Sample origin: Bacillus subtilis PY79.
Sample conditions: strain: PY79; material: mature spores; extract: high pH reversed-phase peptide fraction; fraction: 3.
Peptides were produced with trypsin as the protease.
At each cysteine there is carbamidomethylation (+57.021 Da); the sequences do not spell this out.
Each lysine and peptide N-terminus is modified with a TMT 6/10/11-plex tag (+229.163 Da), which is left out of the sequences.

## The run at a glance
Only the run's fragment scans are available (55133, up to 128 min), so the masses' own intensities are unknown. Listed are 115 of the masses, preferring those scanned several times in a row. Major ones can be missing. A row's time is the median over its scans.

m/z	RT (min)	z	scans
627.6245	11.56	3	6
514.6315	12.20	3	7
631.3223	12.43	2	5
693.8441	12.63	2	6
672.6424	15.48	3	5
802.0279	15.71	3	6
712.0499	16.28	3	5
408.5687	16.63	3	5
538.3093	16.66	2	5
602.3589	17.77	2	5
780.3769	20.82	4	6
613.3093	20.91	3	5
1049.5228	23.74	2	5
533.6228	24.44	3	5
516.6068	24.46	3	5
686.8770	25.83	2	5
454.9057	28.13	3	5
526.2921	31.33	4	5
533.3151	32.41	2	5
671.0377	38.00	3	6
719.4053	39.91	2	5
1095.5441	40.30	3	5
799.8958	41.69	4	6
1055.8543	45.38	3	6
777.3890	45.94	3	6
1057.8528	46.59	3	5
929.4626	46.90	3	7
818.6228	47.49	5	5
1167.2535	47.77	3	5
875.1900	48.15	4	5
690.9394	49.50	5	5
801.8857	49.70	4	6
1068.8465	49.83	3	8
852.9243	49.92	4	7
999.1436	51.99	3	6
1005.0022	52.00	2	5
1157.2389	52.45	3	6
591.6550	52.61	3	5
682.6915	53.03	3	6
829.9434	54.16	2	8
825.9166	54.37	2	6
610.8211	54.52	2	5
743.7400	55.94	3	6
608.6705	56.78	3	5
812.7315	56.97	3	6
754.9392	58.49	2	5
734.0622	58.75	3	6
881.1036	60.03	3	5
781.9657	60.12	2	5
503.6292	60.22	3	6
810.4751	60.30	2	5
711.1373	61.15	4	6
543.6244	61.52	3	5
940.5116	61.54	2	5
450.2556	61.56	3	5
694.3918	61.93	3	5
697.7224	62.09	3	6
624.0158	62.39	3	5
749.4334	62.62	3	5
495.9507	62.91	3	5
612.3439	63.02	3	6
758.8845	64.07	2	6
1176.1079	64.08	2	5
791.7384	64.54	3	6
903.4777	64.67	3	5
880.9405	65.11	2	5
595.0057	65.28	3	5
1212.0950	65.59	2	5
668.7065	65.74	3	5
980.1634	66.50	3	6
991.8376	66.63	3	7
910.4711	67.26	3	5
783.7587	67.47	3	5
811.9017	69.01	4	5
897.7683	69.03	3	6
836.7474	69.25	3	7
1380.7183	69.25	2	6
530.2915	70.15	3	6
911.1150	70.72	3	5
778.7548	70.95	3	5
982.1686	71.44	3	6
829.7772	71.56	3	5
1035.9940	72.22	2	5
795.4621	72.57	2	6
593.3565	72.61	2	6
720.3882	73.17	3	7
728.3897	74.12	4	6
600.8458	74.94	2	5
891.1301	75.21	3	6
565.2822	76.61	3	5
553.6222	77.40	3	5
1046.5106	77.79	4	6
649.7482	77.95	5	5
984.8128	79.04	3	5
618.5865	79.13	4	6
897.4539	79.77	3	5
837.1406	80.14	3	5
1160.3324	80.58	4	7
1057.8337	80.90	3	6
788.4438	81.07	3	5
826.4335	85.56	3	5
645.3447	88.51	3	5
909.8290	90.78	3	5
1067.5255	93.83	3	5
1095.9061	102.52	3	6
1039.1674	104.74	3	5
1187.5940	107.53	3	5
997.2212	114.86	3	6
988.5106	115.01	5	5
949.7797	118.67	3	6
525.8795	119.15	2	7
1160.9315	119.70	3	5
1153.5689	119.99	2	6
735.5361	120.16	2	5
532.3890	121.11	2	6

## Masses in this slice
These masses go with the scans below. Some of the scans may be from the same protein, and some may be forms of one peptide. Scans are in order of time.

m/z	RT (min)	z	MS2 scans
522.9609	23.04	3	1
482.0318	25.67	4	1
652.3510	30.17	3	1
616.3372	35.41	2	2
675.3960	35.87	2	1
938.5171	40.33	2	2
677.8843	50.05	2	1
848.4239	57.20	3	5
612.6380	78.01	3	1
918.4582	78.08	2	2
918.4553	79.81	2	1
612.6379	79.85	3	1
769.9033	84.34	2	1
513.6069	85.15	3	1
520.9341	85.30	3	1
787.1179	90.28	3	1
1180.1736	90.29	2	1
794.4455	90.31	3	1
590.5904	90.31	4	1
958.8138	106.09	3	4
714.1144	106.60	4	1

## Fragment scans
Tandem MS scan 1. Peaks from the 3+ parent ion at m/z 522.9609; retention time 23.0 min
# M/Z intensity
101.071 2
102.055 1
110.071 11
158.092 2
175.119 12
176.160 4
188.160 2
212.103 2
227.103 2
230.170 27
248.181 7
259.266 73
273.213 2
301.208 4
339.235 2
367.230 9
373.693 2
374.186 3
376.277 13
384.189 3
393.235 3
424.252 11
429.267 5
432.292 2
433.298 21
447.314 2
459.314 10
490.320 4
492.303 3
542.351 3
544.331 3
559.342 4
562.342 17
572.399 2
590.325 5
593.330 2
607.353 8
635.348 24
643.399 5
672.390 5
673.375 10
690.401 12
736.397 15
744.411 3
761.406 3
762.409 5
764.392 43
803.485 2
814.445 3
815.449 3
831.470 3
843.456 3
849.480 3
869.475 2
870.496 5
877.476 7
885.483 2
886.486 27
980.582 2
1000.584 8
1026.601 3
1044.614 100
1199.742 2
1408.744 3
Putative IDs:
1. HGPNELQEGK (99%)
Assignments: 101.07 imm Q, 102.06 imm E, 110.07 imm H, 230.17 cleaved tag, 339.24 a1, 367.23 b1, 373.69 b5-H2O++, 374.19 b5-NH3++, 376.28 y1, 424.25 b2, 433.30 y2, 544.33 y3-H2O, 562.34 y3, 607.35 a4, 635.35 b4, 672.39 y4-H2O, 673.38 y4-NH3, 690.40 y4, 736.40 a5, 764.39 b5, 803.49 y5, 849.48 a6, 877.48 b6

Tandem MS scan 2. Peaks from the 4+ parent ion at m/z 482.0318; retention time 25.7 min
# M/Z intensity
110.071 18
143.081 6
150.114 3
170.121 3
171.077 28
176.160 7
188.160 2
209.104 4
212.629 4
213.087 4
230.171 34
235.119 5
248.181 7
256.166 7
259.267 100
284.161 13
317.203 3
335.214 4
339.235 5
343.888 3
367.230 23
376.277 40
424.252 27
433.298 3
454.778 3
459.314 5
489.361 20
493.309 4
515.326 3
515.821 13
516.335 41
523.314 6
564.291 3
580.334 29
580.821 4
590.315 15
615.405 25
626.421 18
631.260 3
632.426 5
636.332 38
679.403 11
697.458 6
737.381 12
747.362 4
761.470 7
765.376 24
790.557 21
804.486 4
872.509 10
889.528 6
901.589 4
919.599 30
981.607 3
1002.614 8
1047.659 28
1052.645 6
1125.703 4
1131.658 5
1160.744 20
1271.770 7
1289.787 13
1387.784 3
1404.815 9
Relative to scan 1, this peptide measures about 358.24 Da heavier. The peaks in common include that scan's b1, b2 and y1.
Putative IDs:
1. HGPN[+0.9840]ELQEGKK (99%)
Assignments: 110.07 imm H, 212.63 b2++, 213.09 internal PN[+0.9840], 230.17 cleaved tag, 339.24 a1, 367.23 b1, 376.28 y1, 424.25 b2, 493.31 a3, 515.33 y5-H2O++, 515.82 y5-NH3++, 636.33 b4, 737.38 a5, 747.36 b5-H2O, 765.38 b5, 790.56 y3, 901.59 y4-H2O, 919.60 y4, 1047.66 y5, 1160.74 y6, 1271.77 y7-H2O, 1289.79 y7, 1387.78 y8-NH3, 1404.82 y8

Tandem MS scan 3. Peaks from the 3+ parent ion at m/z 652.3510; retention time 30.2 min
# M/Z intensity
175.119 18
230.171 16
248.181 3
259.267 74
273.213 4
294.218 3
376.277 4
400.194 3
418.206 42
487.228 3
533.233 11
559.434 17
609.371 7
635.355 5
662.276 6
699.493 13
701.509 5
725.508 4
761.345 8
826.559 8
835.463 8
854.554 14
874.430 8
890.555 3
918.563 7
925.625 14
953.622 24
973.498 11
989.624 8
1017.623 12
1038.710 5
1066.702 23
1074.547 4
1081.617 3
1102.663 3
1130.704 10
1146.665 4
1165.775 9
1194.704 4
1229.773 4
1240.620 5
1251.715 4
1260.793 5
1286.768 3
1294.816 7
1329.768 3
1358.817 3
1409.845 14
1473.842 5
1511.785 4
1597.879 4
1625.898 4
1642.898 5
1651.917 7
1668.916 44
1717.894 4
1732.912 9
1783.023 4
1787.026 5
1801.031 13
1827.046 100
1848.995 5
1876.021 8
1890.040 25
Putative IDs:
1. KM[+15.9949]M[+15.9949]TVIVEDQDR (99%)
Assignments: 175.12 y1, 230.17 cleaved tag, 294.22 b1++, 400.19 y3-H2O, 418.21 y3, 533.23 y4, 559.43 a1, 662.28 y5, 761.35 y6, 874.43 y7, 973.50 y8, 1017.62 b5-CH4SO, 1074.55 y9, 1081.62 b5, 1130.70 b6-CH4SO, 1194.70 b6, 1229.77 b7-CH4SO, 1358.82 b8-CH4SO, 1473.84 b9-CH4SO

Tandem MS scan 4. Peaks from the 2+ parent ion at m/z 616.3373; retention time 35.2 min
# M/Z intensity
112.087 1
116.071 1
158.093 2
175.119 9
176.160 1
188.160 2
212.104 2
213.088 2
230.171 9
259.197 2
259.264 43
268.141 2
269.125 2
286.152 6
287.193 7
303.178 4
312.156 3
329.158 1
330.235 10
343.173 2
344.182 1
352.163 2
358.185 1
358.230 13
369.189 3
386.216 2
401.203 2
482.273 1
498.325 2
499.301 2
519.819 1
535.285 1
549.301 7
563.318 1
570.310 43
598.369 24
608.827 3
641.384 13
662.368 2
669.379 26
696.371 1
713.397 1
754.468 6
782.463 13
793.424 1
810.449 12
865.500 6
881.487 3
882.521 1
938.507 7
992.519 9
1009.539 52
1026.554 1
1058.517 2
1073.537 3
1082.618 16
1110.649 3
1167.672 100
Putative IDs:
1. GAPDVLM[+15.9949]QR (99%)
Assignments: 112.09 imm R-NH3, 158.09 y1-NH3, 175.12 y1, 230.17 cleaved tag, 259.20 a1, 286.15 y2-NH3, 287.19 b1, 303.18 y2, 312.16 internal PDV, 330.24 a2, 358.23 b2, 386.22 y3-CH4SO, 499.30 y4-CH4SO, 570.31 b4, 598.37 y5-CH4SO, 641.38 a5, 662.37 y5, 669.38 b5, 713.40 y6-CH4SO, 754.47 a6, 782.46 b6, 810.45 y7-CH4SO, 865.50 b7-CH4SO, 881.49 y8-CH4SO

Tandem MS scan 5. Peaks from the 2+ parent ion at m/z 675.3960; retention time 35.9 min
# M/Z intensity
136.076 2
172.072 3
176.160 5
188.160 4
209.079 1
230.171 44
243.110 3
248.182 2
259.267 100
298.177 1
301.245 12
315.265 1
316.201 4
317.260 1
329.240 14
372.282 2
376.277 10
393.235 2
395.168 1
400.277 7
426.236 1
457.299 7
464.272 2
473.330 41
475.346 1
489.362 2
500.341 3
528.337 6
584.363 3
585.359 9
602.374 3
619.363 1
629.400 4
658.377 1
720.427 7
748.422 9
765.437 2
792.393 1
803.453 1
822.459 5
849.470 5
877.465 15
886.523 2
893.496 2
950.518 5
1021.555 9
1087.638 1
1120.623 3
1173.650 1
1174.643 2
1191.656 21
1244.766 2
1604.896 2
Putative IDs:
1. VAGAGYEPK (99%)
Assignments: 136.08 imm Y, 230.17 cleaved tag, 301.25 a1, 329.24 b1, 372.28 a2, 376.28 y1, 400.28 b2, 457.30 b3, 473.33 y2, 500.34 a4, 528.34 b4, 584.36 y3-H2O, 585.36 b5, 602.37 y3, 720.43 a6, 748.42 b6, 765.44 y4, 822.46 y5, 849.47 a7, 877.47 b7, 893.50 y6, 950.52 y7, 1021.56 y8

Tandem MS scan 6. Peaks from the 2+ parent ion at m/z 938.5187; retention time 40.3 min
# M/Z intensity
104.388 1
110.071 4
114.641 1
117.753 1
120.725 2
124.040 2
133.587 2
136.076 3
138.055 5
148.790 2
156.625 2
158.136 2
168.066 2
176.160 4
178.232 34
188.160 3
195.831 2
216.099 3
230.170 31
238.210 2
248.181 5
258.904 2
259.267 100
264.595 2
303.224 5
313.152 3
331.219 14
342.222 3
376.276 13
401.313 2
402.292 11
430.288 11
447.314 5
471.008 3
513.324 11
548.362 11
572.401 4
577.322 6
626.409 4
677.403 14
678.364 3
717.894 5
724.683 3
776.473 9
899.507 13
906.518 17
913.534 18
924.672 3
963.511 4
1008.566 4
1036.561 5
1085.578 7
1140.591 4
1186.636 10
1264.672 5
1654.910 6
Putative IDs:
1. TVM[+15.9949]ITGDHVETAK (99%)
Assignments: 110.07 imm H, 230.17 cleaved tag, 303.22 a1, 331.22 b1, 376.28 y1, 402.29 a2, 430.29 b2, 447.31 y2, 513.32 b3-CH4SO, 548.36 y3, 577.32 b3, 626.41 b4-CH4SO, 677.40 y4, 776.47 y5, 899.51 b7-CH4SO, 906.52 parent-CH4SO++, 913.53 y6, 963.51 b7, 1036.56 b8-CH4SO, 1085.58 y8, 1186.64 y9, 1264.67 b10-CH4SO

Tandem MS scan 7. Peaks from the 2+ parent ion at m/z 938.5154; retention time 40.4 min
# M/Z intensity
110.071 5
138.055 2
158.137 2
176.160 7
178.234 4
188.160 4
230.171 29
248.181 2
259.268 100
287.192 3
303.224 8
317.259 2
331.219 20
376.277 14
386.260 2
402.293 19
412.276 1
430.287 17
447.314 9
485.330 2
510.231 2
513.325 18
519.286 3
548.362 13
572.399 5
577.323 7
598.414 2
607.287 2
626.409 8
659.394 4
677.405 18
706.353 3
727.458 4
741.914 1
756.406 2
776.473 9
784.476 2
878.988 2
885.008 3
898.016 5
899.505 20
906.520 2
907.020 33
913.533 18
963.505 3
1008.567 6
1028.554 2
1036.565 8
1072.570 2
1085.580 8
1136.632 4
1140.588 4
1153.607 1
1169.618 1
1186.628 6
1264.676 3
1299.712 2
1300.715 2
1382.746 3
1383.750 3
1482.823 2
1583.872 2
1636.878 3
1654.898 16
Same precursor as scan 6 and at about the same time. The peaks in common include that scan's y1, y2, y3, y4, y5, y6, y8 and y9.
Putative IDs:
1. TVM[+15.9949]ITGDHVETAK (99%)
Assignments: 110.07 imm H, 230.17 cleaved tag, 303.22 a1, 331.22 b1, 376.28 y1, 402.29 a2, 412.28 b2-H2O, 430.29 b2, 447.31 y2, 513.33 b3-CH4SO, 548.36 y3, 577.32 b3, 626.41 b4-CH4SO, 659.39 y4-H2O, 677.41 y4, 706.35 b11-H2O++, 727.46 b5-CH4SO, 776.47 y5, 784.48 b6-CH4SO, 899.51 b7-CH4SO, 906.52 parent-CH4SO++, 913.53 y6, 963.51 b7, 1028.55 y7, 1036.57 b8-CH4SO, 1085.58 y8, 1186.63 y9, 1264.68 b10-CH4SO, 1299.71 y10, 1300.72 y10 isotope, 1382.75 y11-CH4SO, 1383.75 y11-CH4SO isotope

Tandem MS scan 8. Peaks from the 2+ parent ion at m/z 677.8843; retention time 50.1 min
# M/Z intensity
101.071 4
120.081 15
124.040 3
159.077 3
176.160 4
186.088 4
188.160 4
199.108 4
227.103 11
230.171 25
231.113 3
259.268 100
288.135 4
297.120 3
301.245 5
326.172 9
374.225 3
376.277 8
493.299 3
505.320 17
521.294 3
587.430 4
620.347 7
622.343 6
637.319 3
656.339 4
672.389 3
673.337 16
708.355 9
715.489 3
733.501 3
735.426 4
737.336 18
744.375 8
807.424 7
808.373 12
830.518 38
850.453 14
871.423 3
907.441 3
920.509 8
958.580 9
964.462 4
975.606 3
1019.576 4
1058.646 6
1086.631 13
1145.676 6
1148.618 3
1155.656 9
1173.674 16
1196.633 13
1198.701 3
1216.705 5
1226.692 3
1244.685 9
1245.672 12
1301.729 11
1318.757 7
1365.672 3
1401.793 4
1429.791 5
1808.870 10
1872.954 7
Putative IDs:
1. GSFTLN[+0.9840]EK (85%)
Assignments: 120.08 imm F, 230.17 cleaved tag, 374.23 b2, 376.28 y1, 493.30 a3, 505.32 y2, 521.29 b3, 620.35 y3, 622.34 b4, 735.43 b5, 850.45 b6

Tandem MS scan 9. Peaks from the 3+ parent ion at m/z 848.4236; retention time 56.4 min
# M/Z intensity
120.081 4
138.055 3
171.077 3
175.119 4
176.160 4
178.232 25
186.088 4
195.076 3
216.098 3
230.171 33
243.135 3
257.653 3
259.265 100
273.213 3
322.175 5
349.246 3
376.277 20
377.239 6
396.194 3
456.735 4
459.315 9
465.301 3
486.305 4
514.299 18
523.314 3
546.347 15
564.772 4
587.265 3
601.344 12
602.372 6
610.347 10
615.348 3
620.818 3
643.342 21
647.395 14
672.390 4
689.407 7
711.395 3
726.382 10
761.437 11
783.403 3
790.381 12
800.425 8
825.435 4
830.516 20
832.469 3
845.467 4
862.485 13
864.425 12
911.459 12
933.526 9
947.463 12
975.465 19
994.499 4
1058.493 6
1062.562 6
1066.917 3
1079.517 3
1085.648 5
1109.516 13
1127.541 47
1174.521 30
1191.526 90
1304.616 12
Putative IDs:
1. FHEM[+15.9949]GQTDLLEATNTSM[+15.9949]K (99%)
Assignments: 120.08 imm F, 230.17 cleaved tag, 257.65 b2++, 322.18 b3++, 349.25 a1, 376.28 y1, 377.24 b1, 459.32 y2-CH4SO, 486.31 a2, 514.30 b2, 523.31 y2, 546.35 y3-CH4SO, 587.27 b8-H2O++, 610.35 y3, 615.35 a3, 643.34 b3, 647.40 y4-CH4SO, 711.40 y4, 726.38 b4-CH4SO, 761.44 y5-CH4SO, 783.40 b5-CH4SO, 790.38 b4, 825.44 y5, 862.49 y6-CH4SO, 911.46 b6-CH4SO, 933.53 y7-CH4SO, 947.46 a6, 975.47 b6, 1058.49 b7-H2O, 1062.56 y8-CH4SO, 1127.54 b8-CH4SO, 1174.52 b8-NH3, 1191.53 b8, 1304.62 b9

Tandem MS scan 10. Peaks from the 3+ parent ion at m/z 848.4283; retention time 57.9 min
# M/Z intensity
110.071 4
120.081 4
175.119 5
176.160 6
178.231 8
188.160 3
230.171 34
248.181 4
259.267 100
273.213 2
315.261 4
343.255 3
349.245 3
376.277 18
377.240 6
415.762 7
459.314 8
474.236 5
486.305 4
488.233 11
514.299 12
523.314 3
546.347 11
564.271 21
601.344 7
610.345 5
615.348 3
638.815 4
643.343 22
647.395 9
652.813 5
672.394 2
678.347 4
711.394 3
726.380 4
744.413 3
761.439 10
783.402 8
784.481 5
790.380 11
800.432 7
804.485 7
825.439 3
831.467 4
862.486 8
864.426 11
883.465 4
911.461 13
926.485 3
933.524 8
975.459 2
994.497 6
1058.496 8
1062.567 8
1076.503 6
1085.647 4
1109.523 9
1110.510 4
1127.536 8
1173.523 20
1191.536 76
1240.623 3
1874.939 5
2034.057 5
The same precursor as scan 9. The peaks in common include scan 9's b4, b6, b8, y1, y2, y3, y4 and y5.
Putative IDs:
1. FHEM[+15.9949]GQTDLLEATNTSM[+15.9949]K (90%)
Assignments: 110.07 imm H, 120.08 imm F, 230.17 cleaved tag, 349.25 a1, 376.28 y1, 377.24 b1, 459.31 y2-CH4SO, 486.31 a2, 488.23 b6++, 514.30 b2, 523.31 y2, 546.35 y3-CH4SO, 610.35 y3, 615.35 a3, 643.34 b3, 647.40 y4-CH4SO, 652.81 b9++, 711.39 y4, 726.38 b4-CH4SO, 761.44 y5-CH4SO, 783.40 b5-CH4SO, 790.38 b4, 825.44 y5, 862.49 y6-CH4SO, 911.46 b6-CH4SO, 926.49 y6, 933.52 y7-CH4SO, 975.46 b6, 1058.50 b7-H2O, 1062.57 y8-CH4SO, 1076.50 b7, 1127.54 b8-CH4SO, 1173.52 b8-H2O, 1191.54 b8, 1240.62 b9-CH4SO

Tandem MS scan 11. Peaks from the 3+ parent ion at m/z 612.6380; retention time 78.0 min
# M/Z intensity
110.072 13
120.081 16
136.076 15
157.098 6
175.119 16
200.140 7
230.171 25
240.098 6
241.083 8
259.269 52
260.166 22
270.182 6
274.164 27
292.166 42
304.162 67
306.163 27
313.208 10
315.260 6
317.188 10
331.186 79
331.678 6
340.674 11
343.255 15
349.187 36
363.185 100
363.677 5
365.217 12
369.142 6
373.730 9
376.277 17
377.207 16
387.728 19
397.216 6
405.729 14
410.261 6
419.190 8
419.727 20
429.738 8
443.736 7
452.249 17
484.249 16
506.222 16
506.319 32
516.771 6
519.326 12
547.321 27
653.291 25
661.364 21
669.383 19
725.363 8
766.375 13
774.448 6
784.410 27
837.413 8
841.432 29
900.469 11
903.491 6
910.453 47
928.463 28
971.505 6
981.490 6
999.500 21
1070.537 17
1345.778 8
Putative IDs:
1. IYYDGSAALFSN[+0.9840]ER (99%)
Assignments: 120.08 imm F, 136.08 imm Y, 175.12 y1, 230.17 cleaved tag, 304.16 y2, 315.26 a1, 343.26 b1, 419.19 y3, 506.22 y4, 506.32 b2, 653.29 y5, 669.38 b3, 766.38 y6, 784.41 b4, 837.41 y7, 841.43 b5, 900.47 a6, 910.45 b6-H2O, 928.46 b6, 971.51 a7, 981.49 b7-H2O, 999.50 b7, 1070.54 b8

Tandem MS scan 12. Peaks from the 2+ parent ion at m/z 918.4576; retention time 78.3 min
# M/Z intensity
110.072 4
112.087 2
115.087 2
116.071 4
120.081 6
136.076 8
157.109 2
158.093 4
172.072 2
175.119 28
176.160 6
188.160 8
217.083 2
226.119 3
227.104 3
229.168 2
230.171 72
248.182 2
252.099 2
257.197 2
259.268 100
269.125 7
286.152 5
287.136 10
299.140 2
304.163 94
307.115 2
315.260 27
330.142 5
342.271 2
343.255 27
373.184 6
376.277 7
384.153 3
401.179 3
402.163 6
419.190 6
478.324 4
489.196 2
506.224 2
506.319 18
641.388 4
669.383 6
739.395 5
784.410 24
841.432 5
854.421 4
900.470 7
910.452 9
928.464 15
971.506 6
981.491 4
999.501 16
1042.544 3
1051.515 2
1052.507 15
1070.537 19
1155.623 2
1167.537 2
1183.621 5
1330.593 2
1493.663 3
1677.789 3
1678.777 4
The same neutral mass as scan 11, at another charge and at about the same time. Shared peaks include that scan's b5, b6, b7, b8, y1, y2, y3 and y4.
Putative IDs:
1. IYYDGSAALFSN[+0.9840]ER (99%)
Assignments: 112.09 imm R-NH3, 120.08 imm F, 136.08 imm Y, 157.11 y1-H2O, 158.09 y1-NH3, 175.12 y1, 230.17 cleaved tag, 286.15 y2-H2O, 287.14 y2-NH3, 304.16 y2, 315.26 a1, 343.26 b1, 401.18 y3-H2O, 402.16 y3-NH3, 419.19 y3, 478.32 a2, 489.20 y4-NH3, 506.22 y4, 506.32 b2, 641.39 a3, 669.38 b3, 784.41 b4, 841.43 b5, 900.47 a6, 910.45 b6-H2O, 928.46 b6, 971.51 a7, 981.49 b7-H2O, 999.50 b7, 1042.54 a8, 1052.51 y10, 1070.54 b8, 1155.62 a9, 1167.54 y11, 1183.62 b9, 1330.59 y12, 1493.66 y13

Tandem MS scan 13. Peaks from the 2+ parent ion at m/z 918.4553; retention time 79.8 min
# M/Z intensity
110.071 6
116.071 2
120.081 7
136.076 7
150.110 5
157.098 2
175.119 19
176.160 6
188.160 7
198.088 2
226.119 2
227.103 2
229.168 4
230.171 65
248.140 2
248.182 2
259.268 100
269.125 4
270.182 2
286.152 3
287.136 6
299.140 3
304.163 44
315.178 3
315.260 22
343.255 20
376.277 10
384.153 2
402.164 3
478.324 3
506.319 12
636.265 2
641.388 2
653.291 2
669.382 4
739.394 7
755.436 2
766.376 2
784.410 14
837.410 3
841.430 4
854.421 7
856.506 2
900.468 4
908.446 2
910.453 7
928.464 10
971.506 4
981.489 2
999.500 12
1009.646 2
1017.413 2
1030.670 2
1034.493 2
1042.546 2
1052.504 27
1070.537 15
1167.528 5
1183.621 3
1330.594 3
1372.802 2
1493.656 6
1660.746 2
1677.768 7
Same neutral mass as scan 11, in a different charge state, but 2 min later. Shared peaks include that scan's b6, b7, b8, y1, y2, y5, y6 and y7.
Putative IDs:
1. IYYDGSAALFSN[+0.9840]ER (99%)
Assignments: 120.08 imm F, 136.08 imm Y, 175.12 y1, 230.17 cleaved tag, 286.15 y2-H2O, 287.14 y2-NH3, 304.16 y2, 315.26 a1, 343.26 b1, 402.16 y3-NH3, 478.32 a2, 506.32 b2, 636.27 y5-NH3, 641.39 a3, 653.29 y5, 669.38 b3, 766.38 y6, 784.41 b4, 837.41 y7, 841.43 b5, 900.47 a6, 908.45 y8, 910.45 b6-H2O, 928.46 b6, 971.51 a7, 981.49 b7-H2O, 999.50 b7, 1034.49 y10-H2O, 1042.55 a8, 1052.50 y10, 1070.54 b8, 1167.53 y11, 1183.62 b9, 1330.59 y12, 1493.66 y13

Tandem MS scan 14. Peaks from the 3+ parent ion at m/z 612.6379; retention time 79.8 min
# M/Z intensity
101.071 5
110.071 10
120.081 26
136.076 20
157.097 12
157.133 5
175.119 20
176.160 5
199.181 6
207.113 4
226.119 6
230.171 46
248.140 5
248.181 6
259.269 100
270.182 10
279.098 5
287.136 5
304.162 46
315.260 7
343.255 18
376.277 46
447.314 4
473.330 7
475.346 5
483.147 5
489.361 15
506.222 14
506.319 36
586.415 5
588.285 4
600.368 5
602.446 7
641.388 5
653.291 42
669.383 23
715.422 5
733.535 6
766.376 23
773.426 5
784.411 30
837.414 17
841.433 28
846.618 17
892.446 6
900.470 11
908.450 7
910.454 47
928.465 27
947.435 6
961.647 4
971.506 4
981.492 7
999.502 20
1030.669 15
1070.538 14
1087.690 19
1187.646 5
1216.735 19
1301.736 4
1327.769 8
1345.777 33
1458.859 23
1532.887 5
The same precursor as scan 11, but 2 min later. The peaks in common include that scan's b7, b8, y1, y2, y4, y5, y6 and y7.
Putative IDs:
1. IYYDGSAALFSN[+0.9840]ER (99%)
Assignments: 120.08 imm F, 136.08 imm Y, 175.12 y1, 230.17 cleaved tag, 279.10 internal YD, 287.14 y2-NH3, 304.16 y2, 315.26 a1, 343.26 b1, 506.22 y4, 506.32 b2, 641.39 a3, 653.29 y5, 669.38 b3, 766.38 y6, 784.41 b4, 837.41 y7, 841.43 b5, 900.47 a6, 908.45 y8, 910.45 b6-H2O, 928.47 b6, 971.51 a7, 981.49 b7-H2O, 999.50 b7, 1070.54 b8

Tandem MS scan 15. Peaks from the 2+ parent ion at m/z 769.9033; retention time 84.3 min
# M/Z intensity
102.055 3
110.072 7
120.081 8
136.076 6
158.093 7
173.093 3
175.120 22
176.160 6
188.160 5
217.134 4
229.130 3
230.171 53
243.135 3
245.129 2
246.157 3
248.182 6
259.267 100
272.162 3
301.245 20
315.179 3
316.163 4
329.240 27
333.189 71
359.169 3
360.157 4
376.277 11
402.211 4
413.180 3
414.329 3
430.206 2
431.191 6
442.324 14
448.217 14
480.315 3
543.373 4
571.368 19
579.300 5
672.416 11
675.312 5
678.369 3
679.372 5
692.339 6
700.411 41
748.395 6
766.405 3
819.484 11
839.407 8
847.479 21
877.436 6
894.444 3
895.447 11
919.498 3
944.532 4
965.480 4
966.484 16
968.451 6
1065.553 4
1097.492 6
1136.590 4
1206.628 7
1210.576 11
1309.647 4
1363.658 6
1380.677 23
Putative IDs:
1. VIEEFPFDSAR (99%)
Assignments: 102.06 imm E, 120.08 imm F, 158.09 y1-NH3, 175.12 y1, 217.13 internal FP-CO, 229.13 y2-NH3, 230.17 cleaved tag, 243.14 internal IE, 245.13 internal FP, 246.16 y2, 301.25 a1, 315.18 y3-H2O, 316.16 y3-NH3, 329.24 b1, 333.19 y3, 360.16 internal PFD, 414.33 a2, 430.21 y4-H2O, 431.19 y4-NH3, 442.32 b2, 448.22 y4, 543.37 a3, 571.37 b3, 672.42 a4, 675.31 y6-NH3, 692.34 y6, 700.41 b4, 819.48 a5, 839.41 y7, 847.48 b5, 944.53 b6, 968.45 y8, 1097.49 y9, 1206.63 b8, 1210.58 y10

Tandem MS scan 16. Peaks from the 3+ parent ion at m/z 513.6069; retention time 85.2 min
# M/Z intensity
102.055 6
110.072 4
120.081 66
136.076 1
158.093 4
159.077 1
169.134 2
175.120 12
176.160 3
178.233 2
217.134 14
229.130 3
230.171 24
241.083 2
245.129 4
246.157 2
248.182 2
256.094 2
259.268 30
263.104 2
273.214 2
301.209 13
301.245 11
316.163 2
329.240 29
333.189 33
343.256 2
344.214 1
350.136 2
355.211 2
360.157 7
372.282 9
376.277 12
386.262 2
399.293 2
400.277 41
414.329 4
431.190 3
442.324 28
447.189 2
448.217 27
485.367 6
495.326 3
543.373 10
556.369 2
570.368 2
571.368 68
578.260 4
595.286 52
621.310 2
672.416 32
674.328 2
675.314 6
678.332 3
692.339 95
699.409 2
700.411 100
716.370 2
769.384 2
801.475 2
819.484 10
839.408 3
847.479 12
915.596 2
Same neutral mass as scan 15, at another charge. The peaks in common include scan 15's b4, b5, y1, y2, y3, y4, y6 and y7.
Putative IDs:
1. VIEEFPFDSAR (99%)
Assignments: 102.06 imm E, 120.08 imm F, 158.09 y1-NH3, 159.08 internal SA, 175.12 y1, 217.13 internal FP-CO, 229.13 y2-NH3, 230.17 cleaved tag, 245.13 internal FP, 246.16 y2, 263.10 internal FD, 301.25 a1, 316.16 y3-NH3, 329.24 b1, 333.19 y3, 350.14 internal FDS, 360.16 internal PFD, 414.33 a2, 431.19 y4-NH3, 442.32 b2, 447.19 internal PFDS, 448.22 y4, 543.37 a3, 571.37 b3, 578.26 y5-NH3, 595.29 y5, 672.42 a4, 674.33 y6-H2O, 675.31 y6-NH3, 692.34 y6, 700.41 b4, 819.48 a5, 839.41 y7, 847.48 b5

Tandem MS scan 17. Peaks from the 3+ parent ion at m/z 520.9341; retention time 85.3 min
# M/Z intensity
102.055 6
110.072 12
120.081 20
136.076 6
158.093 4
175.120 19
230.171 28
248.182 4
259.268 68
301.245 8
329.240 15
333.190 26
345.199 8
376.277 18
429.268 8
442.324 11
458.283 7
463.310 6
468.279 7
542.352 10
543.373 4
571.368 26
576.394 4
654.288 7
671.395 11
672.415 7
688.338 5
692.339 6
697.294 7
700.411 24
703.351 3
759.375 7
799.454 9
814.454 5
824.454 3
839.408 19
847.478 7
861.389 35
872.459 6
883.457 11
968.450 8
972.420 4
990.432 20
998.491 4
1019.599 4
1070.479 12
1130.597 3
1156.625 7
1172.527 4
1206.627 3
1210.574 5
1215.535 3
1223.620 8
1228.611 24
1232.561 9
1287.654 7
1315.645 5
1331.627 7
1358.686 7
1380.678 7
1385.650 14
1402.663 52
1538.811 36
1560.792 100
Relative to scan 16, this peptide measures about 21.98 Da heavier. Recurring here: that scan's b1, b2, b3, b4, b5, y1 and y3. Moved by the same mass: that scan's y7 to 861.39.
Putative IDs:
1. VIEEFPFDSAR plus a sodium ion in place of a proton (+21.982 Da), site not determined (90%)
Assignments: 102.06 imm E, 120.08 imm F, 158.09 y1-NH3, 175.12 y1, 230.17 cleaved tag, 301.25 a1, 329.24 b1, 333.19 y3, 442.32 b2, 543.37 a3, 571.37 b3, 672.42 a4, 697.29 y6-NH3, 700.41 b4, 847.48 b5, 861.39 y7, 972.42 y8-H2O, 990.43 y8, 1215.54 y10-NH3, 1228.61 b8, 1232.56 y10, 1287.65 a9, 1315.65 b9, 1560.79 parent

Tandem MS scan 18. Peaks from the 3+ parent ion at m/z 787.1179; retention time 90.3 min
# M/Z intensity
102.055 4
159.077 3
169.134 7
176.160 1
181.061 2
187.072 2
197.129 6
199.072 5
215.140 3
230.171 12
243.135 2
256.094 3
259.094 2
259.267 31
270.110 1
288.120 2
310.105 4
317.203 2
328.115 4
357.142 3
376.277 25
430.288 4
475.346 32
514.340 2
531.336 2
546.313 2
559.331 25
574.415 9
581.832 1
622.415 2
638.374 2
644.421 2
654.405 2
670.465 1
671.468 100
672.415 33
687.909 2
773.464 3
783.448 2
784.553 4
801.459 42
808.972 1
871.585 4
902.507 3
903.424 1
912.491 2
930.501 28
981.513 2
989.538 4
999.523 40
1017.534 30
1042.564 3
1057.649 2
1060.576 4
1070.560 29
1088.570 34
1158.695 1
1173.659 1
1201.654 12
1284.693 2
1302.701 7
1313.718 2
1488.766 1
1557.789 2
Putative IDs:
1. SLEIEESALTGESIPVVK (99%)
Assignments: 102.06 imm E, 159.08 internal SA, 169.13 internal PV-CO, 187.07 internal GE, 197.13 internal PV, 215.14 internal LT, 230.17 cleaved tag, 243.14 internal LE, 259.09 internal EE, 270.11 internal ESA-H2O, 288.12 internal ESA, 317.20 b1, 376.28 y1, 430.29 b2, 475.35 y2, 531.34 a3, 559.33 b3, 574.42 y3, 644.42 a4, 654.41 b4-H2O, 671.47 y4, 672.42 b4, 773.46 a5, 783.45 b5-H2O, 784.55 y5, 801.46 b5, 871.59 y6, 902.51 a6, 912.49 b6-H2O, 930.50 b6, 989.54 a7, 999.52 b7-H2O, 1017.53 b7, 1057.65 y8, 1060.58 a8, 1070.56 b8-H2O, 1088.57 b8, 1158.70 y9, 1173.66 a9, 1201.65 b9, 1284.69 b10-H2O, 1302.70 b10, 1488.77 b12, 1557.79 b13-H2O

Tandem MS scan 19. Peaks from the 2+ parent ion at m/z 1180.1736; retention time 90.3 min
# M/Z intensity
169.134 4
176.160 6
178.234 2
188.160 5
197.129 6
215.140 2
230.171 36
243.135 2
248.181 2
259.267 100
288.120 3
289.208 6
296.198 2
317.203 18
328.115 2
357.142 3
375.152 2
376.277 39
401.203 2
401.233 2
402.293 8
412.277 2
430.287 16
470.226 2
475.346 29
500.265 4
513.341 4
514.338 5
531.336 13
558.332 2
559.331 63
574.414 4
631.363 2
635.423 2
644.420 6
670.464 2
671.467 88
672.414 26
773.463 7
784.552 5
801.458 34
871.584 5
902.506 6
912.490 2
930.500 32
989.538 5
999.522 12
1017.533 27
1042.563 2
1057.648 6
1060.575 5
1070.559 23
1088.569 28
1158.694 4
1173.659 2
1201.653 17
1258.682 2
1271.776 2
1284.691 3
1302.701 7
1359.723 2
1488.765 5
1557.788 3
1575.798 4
The same neutral mass as scan 18, in a different charge state and at about the same time. Recurring here: scan 18's y1, y2, y3, y4, y5, y6, y8 and y9.
Putative IDs:
1. SLEIEESALTGESIPVVK (99%)
Assignments: 169.13 internal PV-CO, 197.13 internal PV, 215.14 internal LT, 230.17 cleaved tag, 243.14 internal LE, 288.12 internal ESA, 289.21 a1, 296.20 internal PVV, 317.20 b1, 375.15 internal TGES, 376.28 y1, 401.20 internal ESAL, 402.29 a2, 412.28 b2-H2O, 430.29 b2, 475.35 y2, 531.34 a3, 559.33 b3, 574.41 y3, 644.42 a4, 671.47 y4, 672.41 b4, 773.46 a5, 784.55 y5, 801.46 b5, 871.58 y6, 902.51 a6, 912.49 b6-H2O, 930.50 b6, 989.54 a7, 999.52 b7-H2O, 1017.53 b7, 1057.65 y8, 1060.58 a8, 1070.56 b8-H2O, 1088.57 b8, 1158.69 y9, 1173.66 a9, 1201.65 b9, 1271.78 y10, 1284.69 b10-H2O, 1302.70 b10, 1359.72 b11, 1488.77 b12, 1557.79 b13-H2O, 1575.80 b13

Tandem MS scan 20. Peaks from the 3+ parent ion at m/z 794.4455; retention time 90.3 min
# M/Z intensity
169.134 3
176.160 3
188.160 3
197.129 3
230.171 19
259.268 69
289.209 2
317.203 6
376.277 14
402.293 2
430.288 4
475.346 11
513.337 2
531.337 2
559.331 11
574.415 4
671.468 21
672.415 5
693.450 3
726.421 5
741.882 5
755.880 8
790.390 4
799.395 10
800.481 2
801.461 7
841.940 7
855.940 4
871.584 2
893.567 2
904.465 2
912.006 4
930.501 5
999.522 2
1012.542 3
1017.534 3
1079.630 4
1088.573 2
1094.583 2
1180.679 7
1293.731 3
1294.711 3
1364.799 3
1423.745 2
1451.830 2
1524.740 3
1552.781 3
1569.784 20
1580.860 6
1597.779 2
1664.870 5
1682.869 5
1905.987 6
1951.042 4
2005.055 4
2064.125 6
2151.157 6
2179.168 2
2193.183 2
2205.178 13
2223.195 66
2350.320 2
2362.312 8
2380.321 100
Compared with scan 19, the neutral mass is about 21.98 Da heavier. The peaks in common include scan 19's b6, b7, b8, y1, y2, y3, y4 and y6. Moved by the same mass: that scan's b13 to 1597.78, y8 to 1079.63, y9 to 1180.68.
Putative IDs:
1. SLEIEESALTGESIPVVK and a sodium ion in place of a proton (+21.982 Da), position not fixed by the fragments (90%)
Assignments: 230.17 cleaved tag, 289.21 a1, 317.20 b1, 376.28 y1, 402.29 a2, 430.29 b2, 475.35 y2, 531.34 a3, 559.33 b3, 574.42 y3, 671.47 y4, 672.42 b4, 726.42 y12++, 801.46 b5, 871.58 y6, 912.01 y15++, 930.50 b6, 999.52 b7-H2O, 1017.53 b7, 1079.63 y8, 1088.57 b8, 1180.68 y9, 1364.80 y11, 1451.83 y12, 1569.78 a13, 1597.78 b13

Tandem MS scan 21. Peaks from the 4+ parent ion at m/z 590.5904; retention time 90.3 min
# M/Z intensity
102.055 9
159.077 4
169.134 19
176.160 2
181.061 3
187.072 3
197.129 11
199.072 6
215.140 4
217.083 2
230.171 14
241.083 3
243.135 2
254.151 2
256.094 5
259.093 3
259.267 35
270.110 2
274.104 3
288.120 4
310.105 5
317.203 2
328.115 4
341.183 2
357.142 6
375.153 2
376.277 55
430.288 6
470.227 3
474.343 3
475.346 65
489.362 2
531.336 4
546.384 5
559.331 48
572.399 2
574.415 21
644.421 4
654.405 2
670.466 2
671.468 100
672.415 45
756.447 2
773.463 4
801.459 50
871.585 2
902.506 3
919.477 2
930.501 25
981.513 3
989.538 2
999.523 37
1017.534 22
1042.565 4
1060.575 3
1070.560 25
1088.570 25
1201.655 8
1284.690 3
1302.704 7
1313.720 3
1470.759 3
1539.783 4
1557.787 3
Same neutral mass as scan 19, at another charge and at about the same time. Shared peaks include scan 19's b8, b9, b10, y1, y2, y3, y4 and y6.
Putative IDs:
1. SLEIEESALTGESIPVVK (99%)
Assignments: 102.06 imm E, 159.08 internal SA, 169.13 internal PV-CO, 187.07 internal GE, 197.13 internal PV, 199.07 internal ES-H2O, 215.14 internal LT, 217.08 internal ES, 230.17 cleaved tag, 241.08 internal EE-H2O, 243.14 internal LE, 256.09 internal GES-H2O, 259.09 internal EE, 270.11 internal ESA-H2O, 274.10 internal GES, 288.12 internal ESA, 317.20 b1, 375.15 internal TGES, 376.28 y1, 430.29 b2, 475.35 y2, 531.34 a3, 559.33 b3, 574.42 y3, 644.42 a4, 654.41 b4-H2O, 671.47 y4, 672.42 b4, 773.46 a5, 801.46 b5, 871.59 y6, 902.51 a6, 930.50 b6, 989.54 a7, 999.52 b7-H2O, 1017.53 b7, 1060.58 a8, 1070.56 b8-H2O, 1088.57 b8, 1201.66 b9, 1284.69 b10-H2O, 1302.70 b10, 1470.76 b12-H2O, 1557.79 b13-H2O

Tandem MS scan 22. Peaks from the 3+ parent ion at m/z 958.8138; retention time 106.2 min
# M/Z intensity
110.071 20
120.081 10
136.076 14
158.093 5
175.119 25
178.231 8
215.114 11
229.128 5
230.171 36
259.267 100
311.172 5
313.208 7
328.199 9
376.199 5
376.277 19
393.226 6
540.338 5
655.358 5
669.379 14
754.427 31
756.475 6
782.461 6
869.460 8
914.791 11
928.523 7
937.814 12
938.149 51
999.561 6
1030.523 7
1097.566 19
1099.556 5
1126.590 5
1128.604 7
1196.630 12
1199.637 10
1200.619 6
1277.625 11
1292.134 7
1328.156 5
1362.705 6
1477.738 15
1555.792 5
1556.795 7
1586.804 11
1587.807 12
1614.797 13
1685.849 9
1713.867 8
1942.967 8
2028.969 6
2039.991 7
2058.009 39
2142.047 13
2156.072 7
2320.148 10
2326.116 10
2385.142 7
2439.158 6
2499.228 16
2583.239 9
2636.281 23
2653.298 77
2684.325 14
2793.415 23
Putative IDs:
1. M[+15.9949]LNELSQEELSHVVEDVYVFAR and a sodium ion in place of a proton (+21.982 Da), position not fixed by the fragments (40%)
Assignments: 110.07 imm H, 120.08 imm F, 136.08 imm Y, 158.09 y1-NH3, 175.12 y1, 229.13 y2-NH3, 230.17 cleaved tag, 376.20 y3-NH3, 393.23 y3, 540.34 b3-CH4SO, 655.36 y5, 669.38 b4-CH4SO, 754.43 y6, 782.46 b5-CH4SO, 869.46 y7, 1097.57 y9, 1196.63 y10, 1277.63 b9-CH4SO, 1477.74 b11-CH4SO, 1614.80 b12-CH4SO, 1713.87 b13-CH4SO, 2028.97 y17, 2142.05 y18, 2156.07 b17-CH4SO, 2385.14 y20

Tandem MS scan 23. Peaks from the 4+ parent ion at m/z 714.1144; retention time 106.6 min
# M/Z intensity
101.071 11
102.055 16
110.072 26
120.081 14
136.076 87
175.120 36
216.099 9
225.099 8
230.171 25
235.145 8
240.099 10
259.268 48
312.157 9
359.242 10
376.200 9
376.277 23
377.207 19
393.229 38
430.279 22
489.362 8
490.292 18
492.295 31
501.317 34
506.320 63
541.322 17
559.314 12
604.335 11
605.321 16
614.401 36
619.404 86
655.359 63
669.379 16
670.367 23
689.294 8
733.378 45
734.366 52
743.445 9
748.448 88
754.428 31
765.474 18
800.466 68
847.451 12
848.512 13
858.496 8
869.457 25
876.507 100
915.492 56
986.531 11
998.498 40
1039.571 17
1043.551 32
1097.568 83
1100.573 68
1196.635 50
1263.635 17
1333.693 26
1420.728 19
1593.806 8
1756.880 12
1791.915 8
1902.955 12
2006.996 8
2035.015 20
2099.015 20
Putative IDs:
1. M[+15.9949]LNELSQEELSHVVEDVYVFAR as its M+1 isotope (85%)
2. M[+15.9949]LN[+0.9840]ELSQEELSHVVEDVYVFAR (15%)
Assignments for the first candidate: 101.07 imm Q, 102.06 imm E, 110.07 imm H, 120.08 imm F, 136.08 imm Y, 175.12 y1, 216.10 internal SQ, 225.10 internal SH, 230.17 cleaved tag, 376.20 y3-NH3, 377.21 b1, 393.23 y3, 490.29 b2, 492.30 y4, 604.34 b3, 655.36 y5, 669.38 b4-CH4SO, 733.38 b4, 754.43 y6, 869.46 y7, 915.49 b6-H2O, 998.50 y8, 1043.55 b7-H2O, 1097.57 y9, 1196.64 y10, 1333.69 y11, 1420.73 y12, 2007.00 y17, 2035.02 b16-CH4SO, 2099.02 b16

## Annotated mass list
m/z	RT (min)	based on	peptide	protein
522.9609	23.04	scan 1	HGPNELQEGK	yloB
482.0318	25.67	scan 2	HGPN[+0.9840]ELQEGKK	yloB
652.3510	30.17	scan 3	KM[+15.9949]M[+15.9949]TVIVEDQDR	yloB (or a close relative)
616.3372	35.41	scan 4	GAPDVLM[+15.9949]QR	yloB
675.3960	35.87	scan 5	VAGAGYEPK	yloB
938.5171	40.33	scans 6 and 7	TVM[+15.9949]ITGDHVETAK	yloB
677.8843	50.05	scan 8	GSFTLN[+0.9840]EK	yloB
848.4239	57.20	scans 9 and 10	FHEM[+15.9949]GQTDLLEATNTSM[+15.9949]K	yloB
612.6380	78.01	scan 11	IYYDGSAALFSN[+0.9840]ER	yloB
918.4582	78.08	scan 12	IYYDGSAALFSN[+0.9840]ER	yloB
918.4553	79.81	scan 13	IYYDGSAALFSN[+0.9840]ER	yloB
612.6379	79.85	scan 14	IYYDGSAALFSN[+0.9840]ER	yloB
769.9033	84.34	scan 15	VIEEFPFDSAR	yloB
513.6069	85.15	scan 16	VIEEFPFDSAR	yloB
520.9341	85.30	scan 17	VIEEFPFDSAR with a sodium ion in place of a proton (+21.982 Da); the site is not settled	yloB
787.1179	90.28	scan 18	SLEIEESALTGESIPVVK	yloB
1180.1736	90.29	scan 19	SLEIEESALTGESIPVVK	yloB
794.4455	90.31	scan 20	SLEIEESALTGESIPVVK and a sodium ion in place of a proton (+21.982 Da), position not fixed by the fragments	yloB
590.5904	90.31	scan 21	SLEIEESALTGESIPVVK	yloB
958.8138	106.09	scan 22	M[+15.9949]LNELSQEELSHVVEDVYVFAR with a sodium ion in place of a proton (+21.982 Da) (unlocalised) (only a guess)	yloB, if the peptide is right
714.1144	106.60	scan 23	M[+15.9949]LNELSQEELSHVVEDVYVFAR as its M+1 isotope	yloB

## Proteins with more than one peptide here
- Scans 1, 2, 3, 4, 5, 6, 7, 8, 9, 10, 11, 12, 13, 14, 15, 16, 17, 18, 19, 20, 21 and 23: 12 peptides of Calcium-transporting ATPase (yloB, O34431). These scans cover residues 3-20, 35-45, 157-174, 350-366, 429-451, 459-467, 471-484, 555-567 and 587-608 of its 890 residues. 1 of the peptides could also come from a close relative. Scan 22 may belong here too.